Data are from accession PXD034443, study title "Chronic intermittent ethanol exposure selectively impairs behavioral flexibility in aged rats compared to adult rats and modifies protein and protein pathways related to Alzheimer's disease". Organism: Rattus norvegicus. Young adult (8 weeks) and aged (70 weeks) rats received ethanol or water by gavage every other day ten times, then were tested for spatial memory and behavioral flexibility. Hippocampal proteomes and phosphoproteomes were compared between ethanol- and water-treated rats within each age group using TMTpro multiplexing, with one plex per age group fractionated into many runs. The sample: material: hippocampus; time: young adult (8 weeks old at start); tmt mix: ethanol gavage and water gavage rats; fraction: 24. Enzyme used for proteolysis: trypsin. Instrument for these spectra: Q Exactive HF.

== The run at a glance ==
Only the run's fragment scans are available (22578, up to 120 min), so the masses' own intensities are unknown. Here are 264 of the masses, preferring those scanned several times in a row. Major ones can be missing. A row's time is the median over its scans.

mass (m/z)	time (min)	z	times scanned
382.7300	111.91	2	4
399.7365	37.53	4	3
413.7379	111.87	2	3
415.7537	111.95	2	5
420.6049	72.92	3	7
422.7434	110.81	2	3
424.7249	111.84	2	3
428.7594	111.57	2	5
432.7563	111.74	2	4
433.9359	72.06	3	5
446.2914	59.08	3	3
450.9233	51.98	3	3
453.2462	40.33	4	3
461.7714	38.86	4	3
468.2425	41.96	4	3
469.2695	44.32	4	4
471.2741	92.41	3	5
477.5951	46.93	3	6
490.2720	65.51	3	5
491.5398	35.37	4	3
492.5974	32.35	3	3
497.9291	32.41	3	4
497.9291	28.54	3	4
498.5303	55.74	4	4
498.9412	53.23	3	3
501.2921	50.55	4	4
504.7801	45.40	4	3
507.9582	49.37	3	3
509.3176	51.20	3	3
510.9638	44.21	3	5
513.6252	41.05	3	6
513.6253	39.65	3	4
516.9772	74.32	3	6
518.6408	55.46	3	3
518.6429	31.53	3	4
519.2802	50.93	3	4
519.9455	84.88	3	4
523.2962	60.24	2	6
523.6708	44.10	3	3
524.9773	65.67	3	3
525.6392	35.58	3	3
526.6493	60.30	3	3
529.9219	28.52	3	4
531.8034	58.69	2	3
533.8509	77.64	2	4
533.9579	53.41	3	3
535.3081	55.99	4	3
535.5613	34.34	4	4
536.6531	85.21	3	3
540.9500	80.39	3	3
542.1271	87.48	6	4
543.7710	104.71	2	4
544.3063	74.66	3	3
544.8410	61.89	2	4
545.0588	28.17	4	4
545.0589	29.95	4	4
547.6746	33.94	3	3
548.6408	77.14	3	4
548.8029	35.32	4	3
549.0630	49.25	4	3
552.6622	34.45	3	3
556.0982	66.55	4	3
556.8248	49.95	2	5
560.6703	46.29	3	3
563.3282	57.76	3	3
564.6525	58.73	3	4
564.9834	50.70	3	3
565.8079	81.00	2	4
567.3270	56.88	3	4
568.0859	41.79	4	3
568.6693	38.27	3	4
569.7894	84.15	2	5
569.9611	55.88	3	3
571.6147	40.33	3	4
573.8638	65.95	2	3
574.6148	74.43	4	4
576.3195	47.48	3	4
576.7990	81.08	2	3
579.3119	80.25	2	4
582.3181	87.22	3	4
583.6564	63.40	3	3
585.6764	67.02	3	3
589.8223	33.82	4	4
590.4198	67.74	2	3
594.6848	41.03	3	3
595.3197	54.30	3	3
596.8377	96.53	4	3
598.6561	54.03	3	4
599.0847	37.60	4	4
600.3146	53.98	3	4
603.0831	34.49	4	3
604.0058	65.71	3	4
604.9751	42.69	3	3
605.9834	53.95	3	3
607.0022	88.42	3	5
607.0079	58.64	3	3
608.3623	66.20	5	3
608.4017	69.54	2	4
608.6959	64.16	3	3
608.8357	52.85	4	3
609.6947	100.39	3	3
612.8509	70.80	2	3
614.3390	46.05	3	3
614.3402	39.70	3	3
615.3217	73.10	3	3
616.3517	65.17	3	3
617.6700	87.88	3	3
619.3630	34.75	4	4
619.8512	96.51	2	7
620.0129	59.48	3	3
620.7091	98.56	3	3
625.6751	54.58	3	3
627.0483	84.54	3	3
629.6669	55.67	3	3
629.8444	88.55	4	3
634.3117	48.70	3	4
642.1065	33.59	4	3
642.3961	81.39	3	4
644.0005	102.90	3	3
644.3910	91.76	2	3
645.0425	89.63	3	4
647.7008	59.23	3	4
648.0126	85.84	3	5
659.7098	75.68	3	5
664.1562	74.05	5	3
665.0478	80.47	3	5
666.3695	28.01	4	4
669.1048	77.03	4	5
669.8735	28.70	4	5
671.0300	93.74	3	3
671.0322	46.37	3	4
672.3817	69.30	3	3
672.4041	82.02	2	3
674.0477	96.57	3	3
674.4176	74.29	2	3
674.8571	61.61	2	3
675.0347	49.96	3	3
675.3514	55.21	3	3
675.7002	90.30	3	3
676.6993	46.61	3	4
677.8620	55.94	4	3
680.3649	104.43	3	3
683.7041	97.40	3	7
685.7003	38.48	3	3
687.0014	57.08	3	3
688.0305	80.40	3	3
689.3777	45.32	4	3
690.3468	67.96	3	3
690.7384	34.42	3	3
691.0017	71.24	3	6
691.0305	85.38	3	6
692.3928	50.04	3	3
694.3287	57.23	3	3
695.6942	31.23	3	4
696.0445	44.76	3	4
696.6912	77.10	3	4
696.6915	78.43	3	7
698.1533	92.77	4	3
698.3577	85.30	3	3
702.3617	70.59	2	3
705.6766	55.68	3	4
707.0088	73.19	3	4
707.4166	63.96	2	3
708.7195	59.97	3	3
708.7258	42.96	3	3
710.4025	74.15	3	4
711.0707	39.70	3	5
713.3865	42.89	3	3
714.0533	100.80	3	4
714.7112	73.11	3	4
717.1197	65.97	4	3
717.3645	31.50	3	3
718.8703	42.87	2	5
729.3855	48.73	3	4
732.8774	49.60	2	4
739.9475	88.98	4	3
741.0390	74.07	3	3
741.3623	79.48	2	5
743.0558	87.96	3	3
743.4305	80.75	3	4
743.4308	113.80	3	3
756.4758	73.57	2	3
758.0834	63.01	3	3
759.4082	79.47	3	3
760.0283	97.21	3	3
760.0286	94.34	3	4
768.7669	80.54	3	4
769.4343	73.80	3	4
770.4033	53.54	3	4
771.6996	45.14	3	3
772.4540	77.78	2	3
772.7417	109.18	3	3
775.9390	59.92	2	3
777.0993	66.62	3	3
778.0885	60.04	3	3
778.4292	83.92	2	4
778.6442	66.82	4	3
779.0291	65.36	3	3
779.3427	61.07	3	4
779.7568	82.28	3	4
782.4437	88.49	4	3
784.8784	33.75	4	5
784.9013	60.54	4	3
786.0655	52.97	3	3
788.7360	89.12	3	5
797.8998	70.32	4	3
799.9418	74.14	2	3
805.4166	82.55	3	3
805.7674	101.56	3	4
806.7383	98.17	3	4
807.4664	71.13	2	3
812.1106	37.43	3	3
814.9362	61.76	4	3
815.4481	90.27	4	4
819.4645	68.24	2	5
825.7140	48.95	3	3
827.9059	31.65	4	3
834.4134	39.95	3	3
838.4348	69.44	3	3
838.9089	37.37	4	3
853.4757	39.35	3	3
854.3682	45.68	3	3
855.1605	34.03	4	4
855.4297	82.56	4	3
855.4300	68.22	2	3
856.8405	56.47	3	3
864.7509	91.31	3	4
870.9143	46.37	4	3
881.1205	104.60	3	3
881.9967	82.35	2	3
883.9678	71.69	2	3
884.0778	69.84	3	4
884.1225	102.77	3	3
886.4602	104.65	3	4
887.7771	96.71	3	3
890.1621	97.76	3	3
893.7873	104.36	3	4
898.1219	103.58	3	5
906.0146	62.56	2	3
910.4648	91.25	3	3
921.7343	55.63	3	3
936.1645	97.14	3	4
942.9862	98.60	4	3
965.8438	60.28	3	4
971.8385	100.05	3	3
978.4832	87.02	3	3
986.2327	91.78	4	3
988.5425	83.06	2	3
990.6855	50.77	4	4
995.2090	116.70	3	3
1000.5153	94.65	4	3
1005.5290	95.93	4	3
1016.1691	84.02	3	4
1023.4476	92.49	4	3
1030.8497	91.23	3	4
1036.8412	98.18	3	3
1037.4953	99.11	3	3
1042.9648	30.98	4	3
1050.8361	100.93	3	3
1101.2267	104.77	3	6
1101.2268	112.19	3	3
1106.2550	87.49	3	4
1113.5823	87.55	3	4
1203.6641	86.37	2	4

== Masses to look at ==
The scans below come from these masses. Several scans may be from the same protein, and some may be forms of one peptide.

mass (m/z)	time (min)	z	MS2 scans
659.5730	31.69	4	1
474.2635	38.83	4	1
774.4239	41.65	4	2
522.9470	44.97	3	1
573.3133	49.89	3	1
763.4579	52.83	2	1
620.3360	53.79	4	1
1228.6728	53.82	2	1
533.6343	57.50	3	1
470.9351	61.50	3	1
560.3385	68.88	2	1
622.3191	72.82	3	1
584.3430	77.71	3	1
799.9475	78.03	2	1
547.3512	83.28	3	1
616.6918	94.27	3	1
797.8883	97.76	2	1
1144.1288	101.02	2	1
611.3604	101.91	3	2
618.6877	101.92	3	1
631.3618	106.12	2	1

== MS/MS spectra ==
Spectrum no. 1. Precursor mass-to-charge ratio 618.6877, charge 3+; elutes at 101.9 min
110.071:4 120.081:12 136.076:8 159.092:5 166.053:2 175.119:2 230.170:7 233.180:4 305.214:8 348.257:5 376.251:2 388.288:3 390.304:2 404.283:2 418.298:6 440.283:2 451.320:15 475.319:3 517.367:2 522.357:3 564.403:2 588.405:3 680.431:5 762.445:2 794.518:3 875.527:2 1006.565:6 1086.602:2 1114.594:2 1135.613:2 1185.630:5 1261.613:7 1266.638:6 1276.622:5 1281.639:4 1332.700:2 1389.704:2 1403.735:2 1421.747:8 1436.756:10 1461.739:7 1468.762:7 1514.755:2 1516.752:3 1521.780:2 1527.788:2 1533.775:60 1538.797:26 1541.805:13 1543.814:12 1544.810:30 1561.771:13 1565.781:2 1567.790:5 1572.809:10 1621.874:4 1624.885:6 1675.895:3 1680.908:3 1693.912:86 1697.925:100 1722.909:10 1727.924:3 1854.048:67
Likeliest peptide: not identified

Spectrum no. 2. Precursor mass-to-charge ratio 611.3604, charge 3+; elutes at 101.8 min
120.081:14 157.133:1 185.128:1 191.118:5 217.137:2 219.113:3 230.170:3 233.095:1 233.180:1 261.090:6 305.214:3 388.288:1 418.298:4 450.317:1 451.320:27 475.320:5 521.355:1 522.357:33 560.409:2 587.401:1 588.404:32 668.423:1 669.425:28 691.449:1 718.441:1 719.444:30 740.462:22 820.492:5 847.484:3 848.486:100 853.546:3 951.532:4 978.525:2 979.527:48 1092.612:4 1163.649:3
Likeliest peptide: [+304.2071]-LGLMEMIAFAK[+304.2071] (99%)
Source protein: Glycerol-3-phosphate dehydrogenase [NAD(+)] (Gpd1l, D3ZAP9)
What each peak is: 451.320 y1, 522.357 y2, 669.425 y3, 740.462 y4, 853.546 y5, 418.298 b1, 475.320 b2, 588.404 b3, 719.444 b4, 848.486 b5, 979.527 b6, 1092.612 b7, 1163.649 b8, 560.409 a3, 691.449 a4, 820.492 a5, 951.532 a6, 157.133 int. IA-CO, 185.128 int. IA, 191.118 int. AF-CO, 219.113 int. AF, 233.095 int. ME-CO, 261.090 int. ME, 120.081 immonium F, 305.214 cleaved tag

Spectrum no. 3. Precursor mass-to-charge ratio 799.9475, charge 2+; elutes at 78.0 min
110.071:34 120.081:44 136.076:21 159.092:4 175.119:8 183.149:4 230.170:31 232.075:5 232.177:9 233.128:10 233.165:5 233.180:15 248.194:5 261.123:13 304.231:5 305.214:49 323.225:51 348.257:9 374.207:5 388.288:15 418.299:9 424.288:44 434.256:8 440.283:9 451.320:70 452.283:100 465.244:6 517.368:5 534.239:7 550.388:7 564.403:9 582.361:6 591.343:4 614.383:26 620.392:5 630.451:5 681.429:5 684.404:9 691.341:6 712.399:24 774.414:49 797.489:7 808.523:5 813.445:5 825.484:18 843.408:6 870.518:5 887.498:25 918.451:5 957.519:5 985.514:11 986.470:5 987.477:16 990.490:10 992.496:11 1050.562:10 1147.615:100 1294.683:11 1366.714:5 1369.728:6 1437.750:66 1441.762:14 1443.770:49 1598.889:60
Likeliest peptide: [+304.2071]-FPYLC[+57.0215]YK[+304.2071] (99%)
Source protein: Sodium- and chloride-dependent GABA transporter 3 (Slc6a11, P31647) (or a close relative)
What each peak is: 451.320 y1, 614.383 y2, 774.414 y3, 887.498 y4, 1050.562 y5, 1147.615 y6, 452.283 b1, 712.399 b3, 825.484 b4, 985.514 b5, 424.288 a1, 684.404 a3, 797.489 a4, 957.519 a5, 1598.889 prec, 233.128 int. PY-CO, 261.123 int. PY, 374.207 int. PYL, 534.239 int. PYLC[+57.0215], 120.081 immonium F, 136.076 immonium Y, 305.214 cleaved tag

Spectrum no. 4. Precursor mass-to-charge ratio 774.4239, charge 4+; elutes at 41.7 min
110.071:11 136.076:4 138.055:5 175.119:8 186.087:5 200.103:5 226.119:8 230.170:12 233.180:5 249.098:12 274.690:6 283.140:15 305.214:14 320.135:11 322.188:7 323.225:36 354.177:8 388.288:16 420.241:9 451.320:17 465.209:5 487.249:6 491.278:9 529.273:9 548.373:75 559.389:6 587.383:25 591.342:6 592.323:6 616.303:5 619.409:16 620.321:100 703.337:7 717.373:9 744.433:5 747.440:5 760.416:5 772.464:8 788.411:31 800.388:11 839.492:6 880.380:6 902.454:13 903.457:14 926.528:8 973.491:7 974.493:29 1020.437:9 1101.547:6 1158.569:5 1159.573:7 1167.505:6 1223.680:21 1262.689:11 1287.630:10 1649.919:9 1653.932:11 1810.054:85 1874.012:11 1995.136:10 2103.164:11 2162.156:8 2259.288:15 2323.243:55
Likeliest peptide: [+304.2071]-DAEPANAQGQPGK[+304.2071]PQASGYAPK[+304.2071] (99%)
Source protein: Adenomatous polyposis coli protein (Apc, P70478)
What each peak is: 451.320 y1, 548.373 y2, 274.690 y2++, 619.409 y3, 839.492 y5, 926.528 y6, 420.241 b1, 491.278 b2, 620.321 b3, 717.373 b4, 788.411 b5, 902.454 b6, 973.491 b7, 1101.547 b8, 1158.569 b9, 592.323 a3, 760.416 a5, 283.140 int. PAN, 354.177 int. PANA, 587.383 int. PGK[+304.2071], 136.076 immonium Y, 305.214 cleaved tag, 903.457 b6 iso1, 1159.573 b9 iso1

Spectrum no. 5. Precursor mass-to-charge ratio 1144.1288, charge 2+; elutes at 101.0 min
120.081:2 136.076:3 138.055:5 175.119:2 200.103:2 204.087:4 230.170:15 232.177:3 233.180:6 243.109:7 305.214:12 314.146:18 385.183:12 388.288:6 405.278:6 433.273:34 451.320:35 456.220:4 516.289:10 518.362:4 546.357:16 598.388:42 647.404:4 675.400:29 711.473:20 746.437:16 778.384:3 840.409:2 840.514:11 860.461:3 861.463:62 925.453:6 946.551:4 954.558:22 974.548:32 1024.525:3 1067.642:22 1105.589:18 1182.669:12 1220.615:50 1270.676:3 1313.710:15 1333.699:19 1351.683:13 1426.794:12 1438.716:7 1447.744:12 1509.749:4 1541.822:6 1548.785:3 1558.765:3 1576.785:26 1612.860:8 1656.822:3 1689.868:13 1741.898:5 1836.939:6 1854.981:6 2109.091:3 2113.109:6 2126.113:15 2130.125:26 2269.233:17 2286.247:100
Likeliest peptide: [+304.2071]-QLEADIMDINEIFK[+304.2071] (99%)
Source protein: Syntaxin-7 (Stx7, O70257)
What each peak is: 451.320 y1, 598.388 y2, 711.473 y3, 840.514 y4, 954.558 y5, 1067.642 y6, 1182.669 y7, 1313.710 y8, 1426.794 y9, 1541.822 y10, 1612.860 y11, 1741.898 y12, 1854.981 y13, 433.273 b1, 546.357 b2, 675.400 b3, 746.437 b4, 861.463 b5, 974.548 b6, 1105.589 b7, 1220.615 b8, 1333.699 b9, 1447.744 b10, 1576.785 b11, 1689.868 b12, 1836.939 b13, 1558.765 b11-H2O, 405.278 a1, 518.362 a2, 647.404 a3, 946.551 a6, 1548.785 a11, 120.081 immonium F, 305.214 cleaved tag

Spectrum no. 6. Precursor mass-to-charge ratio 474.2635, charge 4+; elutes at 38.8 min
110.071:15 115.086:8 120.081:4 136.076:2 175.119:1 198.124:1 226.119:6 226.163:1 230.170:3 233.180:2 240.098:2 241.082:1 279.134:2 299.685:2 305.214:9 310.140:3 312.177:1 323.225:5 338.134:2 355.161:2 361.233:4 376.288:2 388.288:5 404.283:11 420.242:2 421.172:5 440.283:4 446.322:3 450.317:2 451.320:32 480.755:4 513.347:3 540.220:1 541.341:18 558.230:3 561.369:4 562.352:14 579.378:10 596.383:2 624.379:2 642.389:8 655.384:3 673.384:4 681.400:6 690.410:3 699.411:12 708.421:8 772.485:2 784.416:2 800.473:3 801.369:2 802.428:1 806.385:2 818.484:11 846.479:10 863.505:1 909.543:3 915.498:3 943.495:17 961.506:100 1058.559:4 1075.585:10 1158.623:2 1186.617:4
Likeliest peptide: [+304.2071]-VHTGFDPQEQK[+304.2071] (99%)
Source protein: Serine/threonine-protein kinase PAK 5 (Pak5, D4A280)
What each peak is: 451.320 y1, 226.163 y1++, 579.378 y2, 708.421 y3, 404.283 b1, 541.341 b2, 642.389 b3, 699.411 b4, 846.479 b5, 961.506 b6, 1058.559 b7, 1186.617 b8, 561.369 y2-H2O, 562.352 y2-NH3, 690.410 y3-H2O, 624.379 b3-H2O, 681.400 b4-H2O, 943.495 b6-H2O, 376.288 a1, 513.347 a2, 818.484 a5, 1158.623 a8, 198.124 int. PQ-CO, 226.119 int. PQ, 355.161 int. PQE, 421.172 int. TGFD, 110.071 immonium H, 120.081 immonium F, 305.214 cleaved tag

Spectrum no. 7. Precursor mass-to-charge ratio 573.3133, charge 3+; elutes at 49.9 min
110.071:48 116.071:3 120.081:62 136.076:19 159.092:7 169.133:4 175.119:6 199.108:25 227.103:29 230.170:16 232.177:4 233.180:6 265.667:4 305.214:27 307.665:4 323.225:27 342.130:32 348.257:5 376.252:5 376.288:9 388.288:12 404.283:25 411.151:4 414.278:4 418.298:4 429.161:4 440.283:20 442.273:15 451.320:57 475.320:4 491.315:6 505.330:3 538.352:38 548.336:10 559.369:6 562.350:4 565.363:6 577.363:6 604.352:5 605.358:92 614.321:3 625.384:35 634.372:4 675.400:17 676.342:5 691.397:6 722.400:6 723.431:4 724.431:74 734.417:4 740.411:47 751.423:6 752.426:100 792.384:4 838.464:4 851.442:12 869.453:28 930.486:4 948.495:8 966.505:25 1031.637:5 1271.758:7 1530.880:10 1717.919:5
Likeliest peptide: [+304.2071]-VSGGFPEDSSK[+304.2071] (99%)
Source protein: Syntaxin-7 (Stx7, O70257)
What each peak is: 451.320 y1, 538.352 y2, 625.384 y3, 740.411 y4, 869.453 y5, 966.505 y6, 404.283 b1, 491.315 b2, 548.336 b3, 605.358 b4, 752.426 b5, 722.400 y4-H2O, 851.442 y5-H2O, 948.495 y6-H2O, 734.417 b5-H2O, 376.288 a1, 577.363 a4, 724.431 a5, 1717.919 prec, 199.108 int. PE-CO, 227.103 int. PE, 342.130 int. PED, 429.161 int. PEDS, 120.081 immonium F, 305.214 cleaved tag

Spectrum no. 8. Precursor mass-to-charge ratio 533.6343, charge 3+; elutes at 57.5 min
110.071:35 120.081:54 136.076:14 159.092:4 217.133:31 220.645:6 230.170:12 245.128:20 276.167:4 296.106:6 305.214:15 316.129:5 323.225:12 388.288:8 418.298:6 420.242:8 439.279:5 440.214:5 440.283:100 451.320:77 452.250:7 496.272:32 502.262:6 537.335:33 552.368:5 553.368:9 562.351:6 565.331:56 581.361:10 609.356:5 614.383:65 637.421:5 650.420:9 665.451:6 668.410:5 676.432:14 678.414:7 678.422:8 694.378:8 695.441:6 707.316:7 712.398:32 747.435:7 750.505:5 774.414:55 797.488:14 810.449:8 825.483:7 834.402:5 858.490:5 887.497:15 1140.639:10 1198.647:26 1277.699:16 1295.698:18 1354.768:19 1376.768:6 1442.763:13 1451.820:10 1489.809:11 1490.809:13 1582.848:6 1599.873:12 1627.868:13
Same neutral mass as scan 3, in a different charge state, but 21 min earlier. Recurring here: that scan's b3, b4, y1, y2, y3 and y4.
Likeliest peptide: [+304.2071]-FPYLC[+57.0215]YK[+304.2071] (95%)
Source protein: Sodium- and chloride-dependent GABA transporter 3 (Slc6a11, P31647) (or a close relative)
What each peak is: 451.320 y1, 614.383 y2, 774.414 y3, 887.497 y4, 712.398 b3, 825.483 b4, 797.488 a4, 120.081 immonium F, 136.076 immonium Y, 305.214 cleaved tag

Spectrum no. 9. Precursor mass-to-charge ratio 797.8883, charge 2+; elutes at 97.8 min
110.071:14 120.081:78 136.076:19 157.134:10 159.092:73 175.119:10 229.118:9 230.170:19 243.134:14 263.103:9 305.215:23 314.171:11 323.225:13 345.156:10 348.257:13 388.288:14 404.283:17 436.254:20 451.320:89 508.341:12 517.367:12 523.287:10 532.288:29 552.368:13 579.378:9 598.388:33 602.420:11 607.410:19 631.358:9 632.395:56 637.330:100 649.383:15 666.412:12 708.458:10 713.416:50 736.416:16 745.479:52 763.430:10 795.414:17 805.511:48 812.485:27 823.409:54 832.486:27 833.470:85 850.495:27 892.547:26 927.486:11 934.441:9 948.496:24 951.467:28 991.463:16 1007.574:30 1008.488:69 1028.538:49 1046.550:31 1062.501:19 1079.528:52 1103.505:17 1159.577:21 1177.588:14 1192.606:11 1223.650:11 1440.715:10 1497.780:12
Likeliest peptide: no peptide assigned

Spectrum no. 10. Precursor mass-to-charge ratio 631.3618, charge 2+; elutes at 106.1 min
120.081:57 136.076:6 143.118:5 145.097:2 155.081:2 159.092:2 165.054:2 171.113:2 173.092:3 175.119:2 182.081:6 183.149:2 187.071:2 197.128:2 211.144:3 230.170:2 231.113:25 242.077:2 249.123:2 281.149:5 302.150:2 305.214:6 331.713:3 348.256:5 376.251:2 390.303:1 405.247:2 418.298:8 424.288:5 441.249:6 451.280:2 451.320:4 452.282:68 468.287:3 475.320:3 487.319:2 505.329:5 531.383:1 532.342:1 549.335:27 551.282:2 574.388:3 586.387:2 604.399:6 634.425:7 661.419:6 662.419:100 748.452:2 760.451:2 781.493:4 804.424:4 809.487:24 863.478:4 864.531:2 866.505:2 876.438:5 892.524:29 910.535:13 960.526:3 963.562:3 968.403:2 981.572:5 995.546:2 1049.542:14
Likeliest peptide: [+304.2071]-FPLFTAVY (99%)
Source protein: Glycerol-3-phosphate dehydrogenase [NAD(+)] (Gpd1l, D3ZAP9)
What each peak is: 182.081 y1, 281.149 y2, 452.282 b1, 549.335 b2, 662.419 b3, 809.487 b4, 910.535 b5, 981.572 b6, 892.524 b5-H2O, 963.562 b6-H2O, 424.288 a1, 634.425 a3, 781.493 a4, 143.118 int. AV-CO, 145.097 int. TA-CO, 155.081 int. TA-H2O, 171.113 int. AV, 173.092 int. TA, 183.149 int. PL-CO, 211.144 int. PL, 231.113 int. FT-H2O, 249.123 int. FT, 120.081 immonium F, 136.076 immonium Y, 305.214 cleaved tag

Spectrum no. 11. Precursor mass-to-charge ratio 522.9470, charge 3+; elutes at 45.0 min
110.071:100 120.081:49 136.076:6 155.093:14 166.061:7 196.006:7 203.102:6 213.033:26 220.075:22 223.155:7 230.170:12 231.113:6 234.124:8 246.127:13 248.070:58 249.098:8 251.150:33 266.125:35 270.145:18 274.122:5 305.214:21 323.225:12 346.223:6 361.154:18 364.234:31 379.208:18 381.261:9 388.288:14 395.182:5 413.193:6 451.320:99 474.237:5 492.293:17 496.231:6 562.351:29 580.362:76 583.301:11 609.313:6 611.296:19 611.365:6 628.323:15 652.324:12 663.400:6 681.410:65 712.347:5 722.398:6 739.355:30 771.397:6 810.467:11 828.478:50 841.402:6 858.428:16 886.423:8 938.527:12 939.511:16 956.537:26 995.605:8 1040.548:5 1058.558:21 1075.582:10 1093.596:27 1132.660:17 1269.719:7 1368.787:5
Likeliest peptide: SC[+57.0215]LLHQFTEK[+304.2071] (99%)
Source protein: Ras-related protein Rab-14 (Rab14, P61107)
What each peak is: 451.320 y1, 580.362 y2, 681.410 y3, 828.478 y4, 956.537 y5, 1093.596 y6, 248.070 b2, 361.154 b3, 474.237 b4, 611.296 b5, 739.355 b6, 886.423 b7, 562.351 y2-H2O, 663.400 y3-H2O, 810.467 y4-H2O, 938.527 y5-H2O, 939.511 y5-NH3, 1075.582 y6-H2O, 220.075 a2, 583.301 a5, 858.428 a7, 223.155 int. LH-CO, 246.127 int. C[+57.0215]L-CO, 251.150 int. LH, 266.125 int. HQ, 274.122 int. C[+57.0215]L, 364.234 int. LLH, 379.208 int. LHQ, 413.193 int. HQF, 492.293 int. LLHQ, 110.071 immonium H, 120.081 immonium F, 305.214 cleaved tag

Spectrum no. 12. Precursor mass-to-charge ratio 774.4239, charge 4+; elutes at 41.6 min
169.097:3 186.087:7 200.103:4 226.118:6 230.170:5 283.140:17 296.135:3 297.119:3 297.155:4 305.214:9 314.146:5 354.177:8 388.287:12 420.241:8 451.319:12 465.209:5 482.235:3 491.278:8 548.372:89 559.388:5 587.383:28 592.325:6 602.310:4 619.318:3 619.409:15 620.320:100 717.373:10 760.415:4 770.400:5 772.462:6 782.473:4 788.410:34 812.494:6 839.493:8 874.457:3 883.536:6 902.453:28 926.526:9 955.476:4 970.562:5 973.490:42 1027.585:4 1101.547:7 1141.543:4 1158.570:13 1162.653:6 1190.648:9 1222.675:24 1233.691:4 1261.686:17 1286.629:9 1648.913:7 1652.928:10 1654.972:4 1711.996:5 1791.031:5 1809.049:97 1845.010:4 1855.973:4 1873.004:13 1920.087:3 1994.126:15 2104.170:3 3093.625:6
The same precursor as scan 4 and at about the same time. The peaks in common include scan 4's b7, b8, b9, y1, y2, y3, y5 and y6.
Likeliest peptide: [+304.2071]-DAEPANAQGQPGK[+304.2071]PQASGYAPK[+304.2071] (99%)
Source protein: Adenomatous polyposis coli protein (Apc, P70478)
What each peak is: 451.319 y1, 548.372 y2, 619.409 y3, 782.473 y4, 839.493 y5, 926.526 y6, 1222.675 y9, 1654.972 y10, 1711.996 y11, 1809.049 y12, 1994.126 y14, 420.241 b1, 491.278 b2, 620.320 b3, 717.373 b4, 788.410 b5, 902.453 b6, 973.490 b7, 1101.547 b8, 1158.570 b9, 1286.629 b10, 1873.004 b13, 1791.031 y12-H2O, 1920.087 y13-NH3, 2104.170 y15-H2O, 602.310 b3-H2O, 770.400 b5-H2O, 955.476 b7-H2O, 1141.543 b9-NH3, 1855.973 b13-NH3, 592.325 a3, 760.415 a5, 874.457 a6, 1845.010 a13, 169.097 int. PA, 186.087 int. AN, 200.103 int. AQ, 226.118 int. QP, 283.140 int. PAN, 297.155 int. PQA, 314.146 int. NAQ, 354.177 int. PANA, 482.235 int. PANAQ, 587.383 int. PGK[+304.2071], 812.494 int. PGK[+304.2071]PQ, 883.536 int. PGK[+304.2071]PQA, 305.214 cleaved tag

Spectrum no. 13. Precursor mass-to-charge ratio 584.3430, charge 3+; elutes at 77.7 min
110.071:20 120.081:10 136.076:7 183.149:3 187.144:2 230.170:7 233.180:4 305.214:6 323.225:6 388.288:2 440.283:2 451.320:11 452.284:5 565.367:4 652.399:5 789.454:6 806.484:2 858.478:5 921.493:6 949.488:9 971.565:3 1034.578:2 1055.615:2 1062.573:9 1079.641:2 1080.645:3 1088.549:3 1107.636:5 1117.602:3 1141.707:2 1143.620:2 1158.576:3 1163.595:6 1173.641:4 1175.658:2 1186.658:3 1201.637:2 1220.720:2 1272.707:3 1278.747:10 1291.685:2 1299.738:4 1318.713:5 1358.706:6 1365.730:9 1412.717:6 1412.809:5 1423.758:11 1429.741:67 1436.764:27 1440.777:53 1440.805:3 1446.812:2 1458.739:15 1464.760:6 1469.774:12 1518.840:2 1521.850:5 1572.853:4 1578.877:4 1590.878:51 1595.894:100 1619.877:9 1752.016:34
Likeliest peptide: none found

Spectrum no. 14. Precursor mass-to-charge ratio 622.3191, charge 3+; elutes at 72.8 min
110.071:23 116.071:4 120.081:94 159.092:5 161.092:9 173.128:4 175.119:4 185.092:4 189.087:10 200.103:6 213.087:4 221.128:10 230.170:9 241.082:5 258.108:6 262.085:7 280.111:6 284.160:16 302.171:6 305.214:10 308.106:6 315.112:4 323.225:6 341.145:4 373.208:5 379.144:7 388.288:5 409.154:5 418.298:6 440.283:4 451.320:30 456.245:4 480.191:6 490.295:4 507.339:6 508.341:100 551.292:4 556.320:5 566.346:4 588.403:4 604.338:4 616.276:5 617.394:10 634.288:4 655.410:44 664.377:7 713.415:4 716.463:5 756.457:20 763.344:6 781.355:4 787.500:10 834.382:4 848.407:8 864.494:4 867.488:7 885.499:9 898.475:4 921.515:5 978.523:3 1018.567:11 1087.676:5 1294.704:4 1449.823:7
Likeliest peptide: TSLATC[+57.0215]FAQETFGK[+304.2071] (99%)
Source protein: Ras-related protein Rab-28 (Rab28, P51158)
What each peak is: 451.320 y1, 508.341 y2, 655.410 y3, 756.457 y4, 885.499 y5, 189.087 b2, 302.171 b3, 373.208 b4, 634.288 b6, 781.355 b7, 867.488 y5-H2O, 284.160 b3-H2O, 456.245 b5-H2O, 616.276 b6-H2O, 763.344 b7-H2O, 834.382 b8-H2O, 161.092 a2, 200.103 int. AQ, 258.108 int. QE, 262.085 int. TC[+57.0215], 280.111 int. C[+57.0215]F-CO, 308.106 int. C[+57.0215]F, 379.144 int. C[+57.0215]FA, 409.154 int. TC[+57.0215]F, 480.191 int. ATC[+57.0215]F, 120.081 immonium F, 305.214 cleaved tag

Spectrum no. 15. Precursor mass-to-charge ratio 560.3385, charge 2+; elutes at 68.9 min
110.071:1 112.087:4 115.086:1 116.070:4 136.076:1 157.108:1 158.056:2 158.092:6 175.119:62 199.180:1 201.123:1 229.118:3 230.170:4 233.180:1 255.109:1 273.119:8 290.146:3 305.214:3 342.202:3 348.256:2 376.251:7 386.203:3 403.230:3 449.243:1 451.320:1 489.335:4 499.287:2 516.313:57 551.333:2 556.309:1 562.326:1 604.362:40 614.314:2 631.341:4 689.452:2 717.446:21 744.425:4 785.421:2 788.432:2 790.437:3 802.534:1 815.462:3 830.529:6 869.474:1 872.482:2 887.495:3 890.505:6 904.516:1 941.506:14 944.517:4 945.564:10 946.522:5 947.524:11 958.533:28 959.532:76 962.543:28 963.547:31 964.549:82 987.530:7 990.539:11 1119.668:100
Likeliest peptide: [+304.2071]-ALDLLDR (90%) / [+304.2071]-AIDILDR (10%)
Source protein: Mitogen-activated protein kinase 3 (Mapk3, P21708) (or a close relative)
What each peak is for the leading candidate: 175.119 y1, 290.146 y2, 403.230 y3, 516.313 y4, 631.341 y5, 744.425 y6, 376.251 b1, 489.335 b2, 604.362 b3, 717.446 b4, 830.529 b5, 945.564 b6, 157.108 y1-H2O, 158.092 y1-NH3, 273.119 y2-NH3, 386.203 y3-NH3, 499.287 y4-NH3, 614.314 y5-NH3, 348.256 a1, 689.452 a4, 802.534 a5, 551.333 prec-H2O++, 1119.668 prec, 342.202 int. LDL, 112.087 immonium R-NH3, 305.214 cleaved tag

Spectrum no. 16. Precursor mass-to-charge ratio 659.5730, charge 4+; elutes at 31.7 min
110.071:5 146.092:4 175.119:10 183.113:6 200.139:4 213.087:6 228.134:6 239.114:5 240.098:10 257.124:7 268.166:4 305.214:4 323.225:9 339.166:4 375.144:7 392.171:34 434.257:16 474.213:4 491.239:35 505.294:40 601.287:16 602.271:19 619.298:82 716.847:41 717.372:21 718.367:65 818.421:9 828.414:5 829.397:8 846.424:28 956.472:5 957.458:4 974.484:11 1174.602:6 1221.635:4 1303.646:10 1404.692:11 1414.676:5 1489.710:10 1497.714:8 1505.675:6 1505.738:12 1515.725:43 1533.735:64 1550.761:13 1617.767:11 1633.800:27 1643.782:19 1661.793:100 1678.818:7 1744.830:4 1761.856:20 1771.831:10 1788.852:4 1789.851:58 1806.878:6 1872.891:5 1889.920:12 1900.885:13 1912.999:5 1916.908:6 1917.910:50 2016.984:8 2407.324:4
Likeliest peptide: [+304.2071]-EAPDTAEREETQQQVQVGC[+57.0215]R (99%)
Source protein: a variant or close relative of Homer protein homolog 3 (Homer3, Q9Z2X5)
What each peak is: 175.119 y1, 392.171 y3, 491.239 y4, 619.298 y5, 718.367 y6, 846.424 y7, 974.484 y8, 1617.767 y13, 434.257 b1, 505.294 b2, 717.372 b4, 818.421 b5, 1174.602 b8, 1303.646 b9, 716.847 b10++, 1533.735 b11, 1661.793 b12, 1789.851 b13, 1917.910 b14, 2016.984 b15, 375.144 y3-NH3, 474.213 y4-NH3, 602.271 y5-NH3, 829.397 y7-NH3, 957.458 y8-NH3, 1414.676 b10-H2O, 1515.725 b11-H2O, 1643.782 b12-H2O, 1771.831 b13-H2O, 1900.885 b14-NH3, 1505.738 a11, 1633.800 a12, 1761.856 a13, 1889.920 a14, 200.139 int. QV-CO, 213.087 int. PD, 228.134 int. QV, 257.124 int. QQ, 305.214 cleaved tag

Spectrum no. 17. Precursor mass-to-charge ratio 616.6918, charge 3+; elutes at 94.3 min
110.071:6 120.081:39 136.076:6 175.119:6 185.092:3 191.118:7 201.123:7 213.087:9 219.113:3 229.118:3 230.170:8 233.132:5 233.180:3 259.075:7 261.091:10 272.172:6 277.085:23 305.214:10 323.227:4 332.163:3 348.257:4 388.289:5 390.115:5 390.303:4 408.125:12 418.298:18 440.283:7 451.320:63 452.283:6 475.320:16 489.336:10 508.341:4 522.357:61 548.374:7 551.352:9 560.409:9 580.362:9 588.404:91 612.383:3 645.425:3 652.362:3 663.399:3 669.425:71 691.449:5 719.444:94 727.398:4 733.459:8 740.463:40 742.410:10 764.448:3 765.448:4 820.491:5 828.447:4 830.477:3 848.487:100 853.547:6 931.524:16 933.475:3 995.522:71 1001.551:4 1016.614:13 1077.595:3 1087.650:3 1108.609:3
Against scan 2, the neutral mass is about 15.99 Da heavier. Recurring here: that scan's b3, b4, b5, y1, y2, y3, y4 and y5. Shifted by that mass: scan 2's b6 to 995.522, b7 to 1108.609.
Likeliest peptide: [+304.2071]-LGLMEM[+15.9949]IAFAK[+304.2071] (99%)
Source protein: Glycerol-3-phosphate dehydrogenase [NAD(+)] (Gpd1l, D3ZAP9)
What each peak is: 451.320 y1, 522.357 y2, 669.425 y3, 740.463 y4, 853.547 y5, 418.298 b1, 475.320 b2, 588.404 b3, 719.444 b4, 848.487 b5, 995.522 b6, 1108.609 b7, 830.477 b5-H2O, 931.524 b6-CH4SO, 390.303 a1, 560.409 a3, 691.449 a4, 820.491 a5, 191.118 int. AF-CO, 219.113 int. AF, 259.075 int. EM[+15.9949]-H2O, 261.091 int. ME, 277.085 int. EM[+15.9949], 332.163 int. M[+15.9949]IA, 390.115 int. MEM[+15.9949]-H2O, 408.125 int. MEM[+15.9949], 120.081 immonium F, 305.214 cleaved tag

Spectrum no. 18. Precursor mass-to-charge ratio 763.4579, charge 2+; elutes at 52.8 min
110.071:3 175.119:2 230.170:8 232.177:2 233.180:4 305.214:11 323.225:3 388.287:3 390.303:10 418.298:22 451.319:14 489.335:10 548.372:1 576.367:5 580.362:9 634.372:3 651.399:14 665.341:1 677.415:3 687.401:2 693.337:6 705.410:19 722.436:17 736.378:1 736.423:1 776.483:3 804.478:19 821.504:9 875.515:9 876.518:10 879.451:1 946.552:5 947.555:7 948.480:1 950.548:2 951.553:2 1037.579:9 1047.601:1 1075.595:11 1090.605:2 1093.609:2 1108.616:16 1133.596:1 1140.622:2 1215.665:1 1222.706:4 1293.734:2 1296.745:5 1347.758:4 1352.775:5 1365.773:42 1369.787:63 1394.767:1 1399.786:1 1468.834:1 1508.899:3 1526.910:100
Likeliest peptide: [+304.2071]-IASEVAAEK[+304.2071] (99%)
Source protein: Glycerol-3-phosphate dehydrogenase [NAD(+)] (Gpd1l, D3ZAP9)
What each peak is: 451.319 y1, 580.362 y2, 651.399 y3, 722.436 y4, 821.504 y5, 950.548 y6, 1037.579 y7, 1108.616 y8, 418.298 b1, 489.335 b2, 576.367 b3, 705.410 b4, 804.478 b5, 875.515 b6, 946.552 b7, 1075.595 b8, 634.372 y3-NH3, 1090.605 y8-H2O, 687.401 b4-H2O, 390.303 a1, 548.372 a3, 677.415 a4, 776.483 a5, 1047.601 a8, 305.214 cleaved tag, 951.553 y6 iso1

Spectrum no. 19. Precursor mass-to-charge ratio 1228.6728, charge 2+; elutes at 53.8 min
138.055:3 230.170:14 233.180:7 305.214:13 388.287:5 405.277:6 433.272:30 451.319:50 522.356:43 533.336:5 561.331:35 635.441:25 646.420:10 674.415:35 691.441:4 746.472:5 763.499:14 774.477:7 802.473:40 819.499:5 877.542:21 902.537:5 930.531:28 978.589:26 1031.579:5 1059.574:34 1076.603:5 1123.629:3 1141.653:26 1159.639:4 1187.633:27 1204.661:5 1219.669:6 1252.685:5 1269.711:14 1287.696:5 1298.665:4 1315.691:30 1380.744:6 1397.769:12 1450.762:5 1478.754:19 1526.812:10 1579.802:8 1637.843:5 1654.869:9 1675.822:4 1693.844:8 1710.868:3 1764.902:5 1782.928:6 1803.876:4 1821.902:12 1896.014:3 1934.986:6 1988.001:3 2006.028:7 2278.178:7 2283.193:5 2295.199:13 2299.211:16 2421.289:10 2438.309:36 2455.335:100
Likeliest peptide: [+304.2071]-QQLQQEQQYTNQLAK[+304.2071] (99%)
Source protein: Syntaxin-7 (Stx7, O70257)
What each peak is: 451.319 y1, 522.356 y2, 635.441 y3, 763.499 y4, 877.542 y5, 978.589 y6, 1141.653 y7, 1269.711 y8, 1397.769 y9, 1526.812 y10, 1654.869 y11, 1782.928 y12, 1896.014 y13, 433.272 b1, 561.331 b2, 674.415 b3, 802.473 b4, 930.531 b5, 1059.574 b6, 1187.633 b7, 1315.691 b8, 1478.754 b9, 1579.802 b10, 1693.844 b11, 1821.902 b12, 1934.986 b13, 2006.028 b14, 746.472 y4-NH3, 1252.685 y8-NH3, 1380.744 y9-NH3, 1637.843 y11-NH3, 1764.902 y12-H2O, 1298.665 b8-NH3, 1675.822 b11-H2O, 1803.876 b12-H2O, 1988.001 b14-H2O, 405.277 a1, 533.336 a2, 646.420 a3, 774.477 a4, 902.537 a5, 1031.579 a6, 1159.639 a7, 1287.696 a8, 1450.762 a9, 1219.669 prec-H2O++, 305.214 cleaved tag

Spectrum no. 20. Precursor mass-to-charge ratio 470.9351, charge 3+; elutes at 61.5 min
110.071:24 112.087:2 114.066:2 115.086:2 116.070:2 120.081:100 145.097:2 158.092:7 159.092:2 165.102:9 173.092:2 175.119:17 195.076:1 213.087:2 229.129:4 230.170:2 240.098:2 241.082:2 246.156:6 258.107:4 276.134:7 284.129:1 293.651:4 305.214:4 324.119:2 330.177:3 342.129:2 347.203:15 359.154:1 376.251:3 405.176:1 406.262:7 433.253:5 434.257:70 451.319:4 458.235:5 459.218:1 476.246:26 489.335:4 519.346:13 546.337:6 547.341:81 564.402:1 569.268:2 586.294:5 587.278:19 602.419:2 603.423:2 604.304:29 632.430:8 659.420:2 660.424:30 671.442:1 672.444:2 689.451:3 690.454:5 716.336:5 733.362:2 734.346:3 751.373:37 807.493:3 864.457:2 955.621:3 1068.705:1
Likeliest peptide: [+304.2071]-ELIFQETAR (99%)
Source protein: Mitogen-activated protein kinase 3 (Mapk3, P21708)
What each peak is: 175.119 y1, 246.156 y2, 347.203 y3, 476.246 y4, 604.304 y5, 751.373 y6, 864.457 y7, 434.257 b1, 547.341 b2, 660.424 b3, 807.493 b4, 158.092 y1-NH3, 229.129 y2-NH3, 330.177 y3-NH3, 165.102 y3-H2O++, 458.235 y4-H2O, 459.218 y4-NH3, 586.294 y5-H2O, 587.278 y5-NH3, 293.651 y5-H2O++, 733.362 y6-H2O, 734.346 y6-NH3, 406.262 a1, 519.346 a2, 632.430 a3, 145.097 int. TA-CO, 173.092 int. TA, 240.098 int. QE-H2O, 258.107 int. QE, 276.134 int. FQ, 359.154 int. QET, 405.176 int. FQE, 112.087 immonium R-NH3, 120.081 immonium F, 305.214 cleaved tag

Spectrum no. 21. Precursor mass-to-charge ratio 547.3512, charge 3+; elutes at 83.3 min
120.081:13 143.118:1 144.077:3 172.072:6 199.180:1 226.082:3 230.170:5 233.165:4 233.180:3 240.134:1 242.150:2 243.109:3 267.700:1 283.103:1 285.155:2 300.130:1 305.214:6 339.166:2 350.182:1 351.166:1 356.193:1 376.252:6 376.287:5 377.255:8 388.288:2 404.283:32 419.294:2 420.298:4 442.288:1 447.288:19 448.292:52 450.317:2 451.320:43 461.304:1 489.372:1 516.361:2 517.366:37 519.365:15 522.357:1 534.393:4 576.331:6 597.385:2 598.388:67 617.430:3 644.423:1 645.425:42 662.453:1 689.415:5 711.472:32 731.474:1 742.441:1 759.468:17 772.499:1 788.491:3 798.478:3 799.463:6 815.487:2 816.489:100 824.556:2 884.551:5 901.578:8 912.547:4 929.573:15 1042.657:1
Likeliest peptide: [+304.2071]-VLQNGLLFK[+304.2071] (90%) / [+304.2071]-VIQNGILFK[+304.2071] (5%)
Source protein: Glycerol-3-phosphate dehydrogenase [NAD(+)] (Gpd1l, D3ZAP9)
What each peak is for the leading candidate: 451.320 y1, 598.388 y2, 711.472 y3, 824.556 y4, 404.283 b1, 517.366 b2, 645.425 b3, 759.468 b4, 816.489 b5, 929.573 b6, 1042.657 b7, 742.441 b4-NH3, 798.478 b5-H2O, 799.463 b5-NH3, 912.547 b6-NH3, 376.287 a1, 489.372 a2, 617.430 a3, 731.474 a4, 788.491 a5, 901.578 a6, 144.077 int. NG-CO, 172.072 int. NG, 242.150 int. LQ, 243.109 int. QN, 285.155 int. NGL, 300.130 int. QNG, 356.193 int. LQN, 120.081 immonium F, 305.214 cleaved tag

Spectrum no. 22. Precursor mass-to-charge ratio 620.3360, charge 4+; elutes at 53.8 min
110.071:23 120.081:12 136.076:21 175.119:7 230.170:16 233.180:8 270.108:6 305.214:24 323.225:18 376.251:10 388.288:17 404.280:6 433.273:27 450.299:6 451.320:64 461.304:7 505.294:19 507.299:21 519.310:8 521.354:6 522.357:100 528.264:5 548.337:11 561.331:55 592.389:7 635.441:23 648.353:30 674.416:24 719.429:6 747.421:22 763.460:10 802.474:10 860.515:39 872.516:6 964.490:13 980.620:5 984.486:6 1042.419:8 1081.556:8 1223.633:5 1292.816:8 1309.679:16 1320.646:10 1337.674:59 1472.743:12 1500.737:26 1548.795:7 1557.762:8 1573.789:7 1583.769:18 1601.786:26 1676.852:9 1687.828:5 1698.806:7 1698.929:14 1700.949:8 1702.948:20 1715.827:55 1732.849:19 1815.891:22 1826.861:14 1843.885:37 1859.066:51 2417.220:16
Compared with scan 19, this peptide measures about 21.98 Da heavier. Shared peaks include scan 19's b1, b2, b3, b4, y1, y2 and y3. Shifted by that mass: scan 19's b6 to 1081.556, b8 to 1337.674, b9 to 1500.737, b10 to 1601.786, b11 to 1715.827.
Likeliest peptide: [+304.2071]-QQLQQEQQYTNQLAK[+304.2071] and a sodium ion in place of a proton (+21.982 Da), position not fixed by the fragments (90%)
Source protein: Syntaxin-7 (Stx7, O70257)
What each peak is: 451.320 y1, 522.357 y2, 635.441 y3, 1548.795 y10, 1676.852 y11, 433.273 b1, 561.331 b2, 674.416 b3, 802.474 b4, 1081.556 b6, 1337.674 b8, 1500.737 b9, 1601.786 b10, 1715.827 b11, 1843.885 b12, 860.515 y5-NH3, 1320.646 b8-NH3, 1583.769 b10-H2O, 1698.806 b11-NH3, 1826.861 b12-NH3, 1309.679 a8, 1472.743 a9, 1573.789 a10, 1687.828 a11, 1815.891 a12, 136.076 immonium Y, 305.214 cleaved tag

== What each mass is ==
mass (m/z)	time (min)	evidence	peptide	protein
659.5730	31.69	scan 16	[+304.2071]-EAPDTAEREETQQQVQVGC[+57.0215]R	a variant or close relative of Homer3
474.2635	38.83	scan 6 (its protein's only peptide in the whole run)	[+304.2071]-VHTGFDPQEQK[+304.2071]	Pak5 (rests on one peptide)
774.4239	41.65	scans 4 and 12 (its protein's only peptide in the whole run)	[+304.2071]-DAEPANAQGQPGK[+304.2071]PQASGYAPK[+304.2071]	Apc (rests on one peptide)
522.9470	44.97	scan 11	SC[+57.0215]LLHQFTEK[+304.2071]	Rab14
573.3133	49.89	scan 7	[+304.2071]-VSGGFPEDSSK[+304.2071]	Stx7
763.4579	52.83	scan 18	[+304.2071]-IASEVAAEK[+304.2071]	Gpd1l
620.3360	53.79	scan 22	[+304.2071]-QQLQQEQQYTNQLAK[+304.2071] with a sodium ion in place of a proton (+21.982 Da) (unlocalised)	Stx7
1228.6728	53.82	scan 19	[+304.2071]-QQLQQEQQYTNQLAK[+304.2071]	Stx7
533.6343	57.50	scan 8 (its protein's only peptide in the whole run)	[+304.2071]-FPYLC[+57.0215]YK[+304.2071]	Slc6a11 (or a close relative) (rests on one peptide)
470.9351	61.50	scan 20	[+304.2071]-ELIFQETAR	Mapk3
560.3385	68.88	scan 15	[+304.2071]-ALDLLDR	Mapk3 (or a close relative)
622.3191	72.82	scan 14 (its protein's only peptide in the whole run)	TSLATC[+57.0215]FAQETFGK[+304.2071]	Rab28 (rests on one peptide)
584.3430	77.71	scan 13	not assigned	-
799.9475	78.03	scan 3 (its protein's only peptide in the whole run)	[+304.2071]-FPYLC[+57.0215]YK[+304.2071]	Slc6a11 (or a close relative) (rests on one peptide)
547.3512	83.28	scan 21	[+304.2071]-VLQNGLLFK[+304.2071]	Gpd1l
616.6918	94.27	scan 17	[+304.2071]-LGLMEM[+15.9949]IAFAK[+304.2071]	Gpd1l
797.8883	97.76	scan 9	not assigned	-
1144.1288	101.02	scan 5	[+304.2071]-QLEADIMDINEIFK[+304.2071]	Stx7
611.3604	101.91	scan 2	[+304.2071]-LGLMEMIAFAK[+304.2071]	Gpd1l
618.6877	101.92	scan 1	not assigned	-
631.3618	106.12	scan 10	[+304.2071]-FPLFTAVY	Gpd1l

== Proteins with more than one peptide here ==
- Scans 2, 10, 17, 18 and 21: 4 peptides of Glycerol-3-phosphate dehydrogenase [NAD(+)] (Gpd1l, D3ZAP9). These scans cover residues 154-162, 172-180, 232-242 and 321-328 of its 351 residues.
- Scans 5, 7, 19 and 22: 3 peptides of Syntaxin-7 (Stx7, O70257). These scans cover residues 50-64, 128-138 and 177-190 of its 261 residues.
- Scans 15 and 20: 2 peptides of Mitogen-activated protein kinase 3 (Mapk3, P21708). These scans cover residues 304-310 and 363-371 of its 380 residues. 1 of the peptides could also come from a close relative.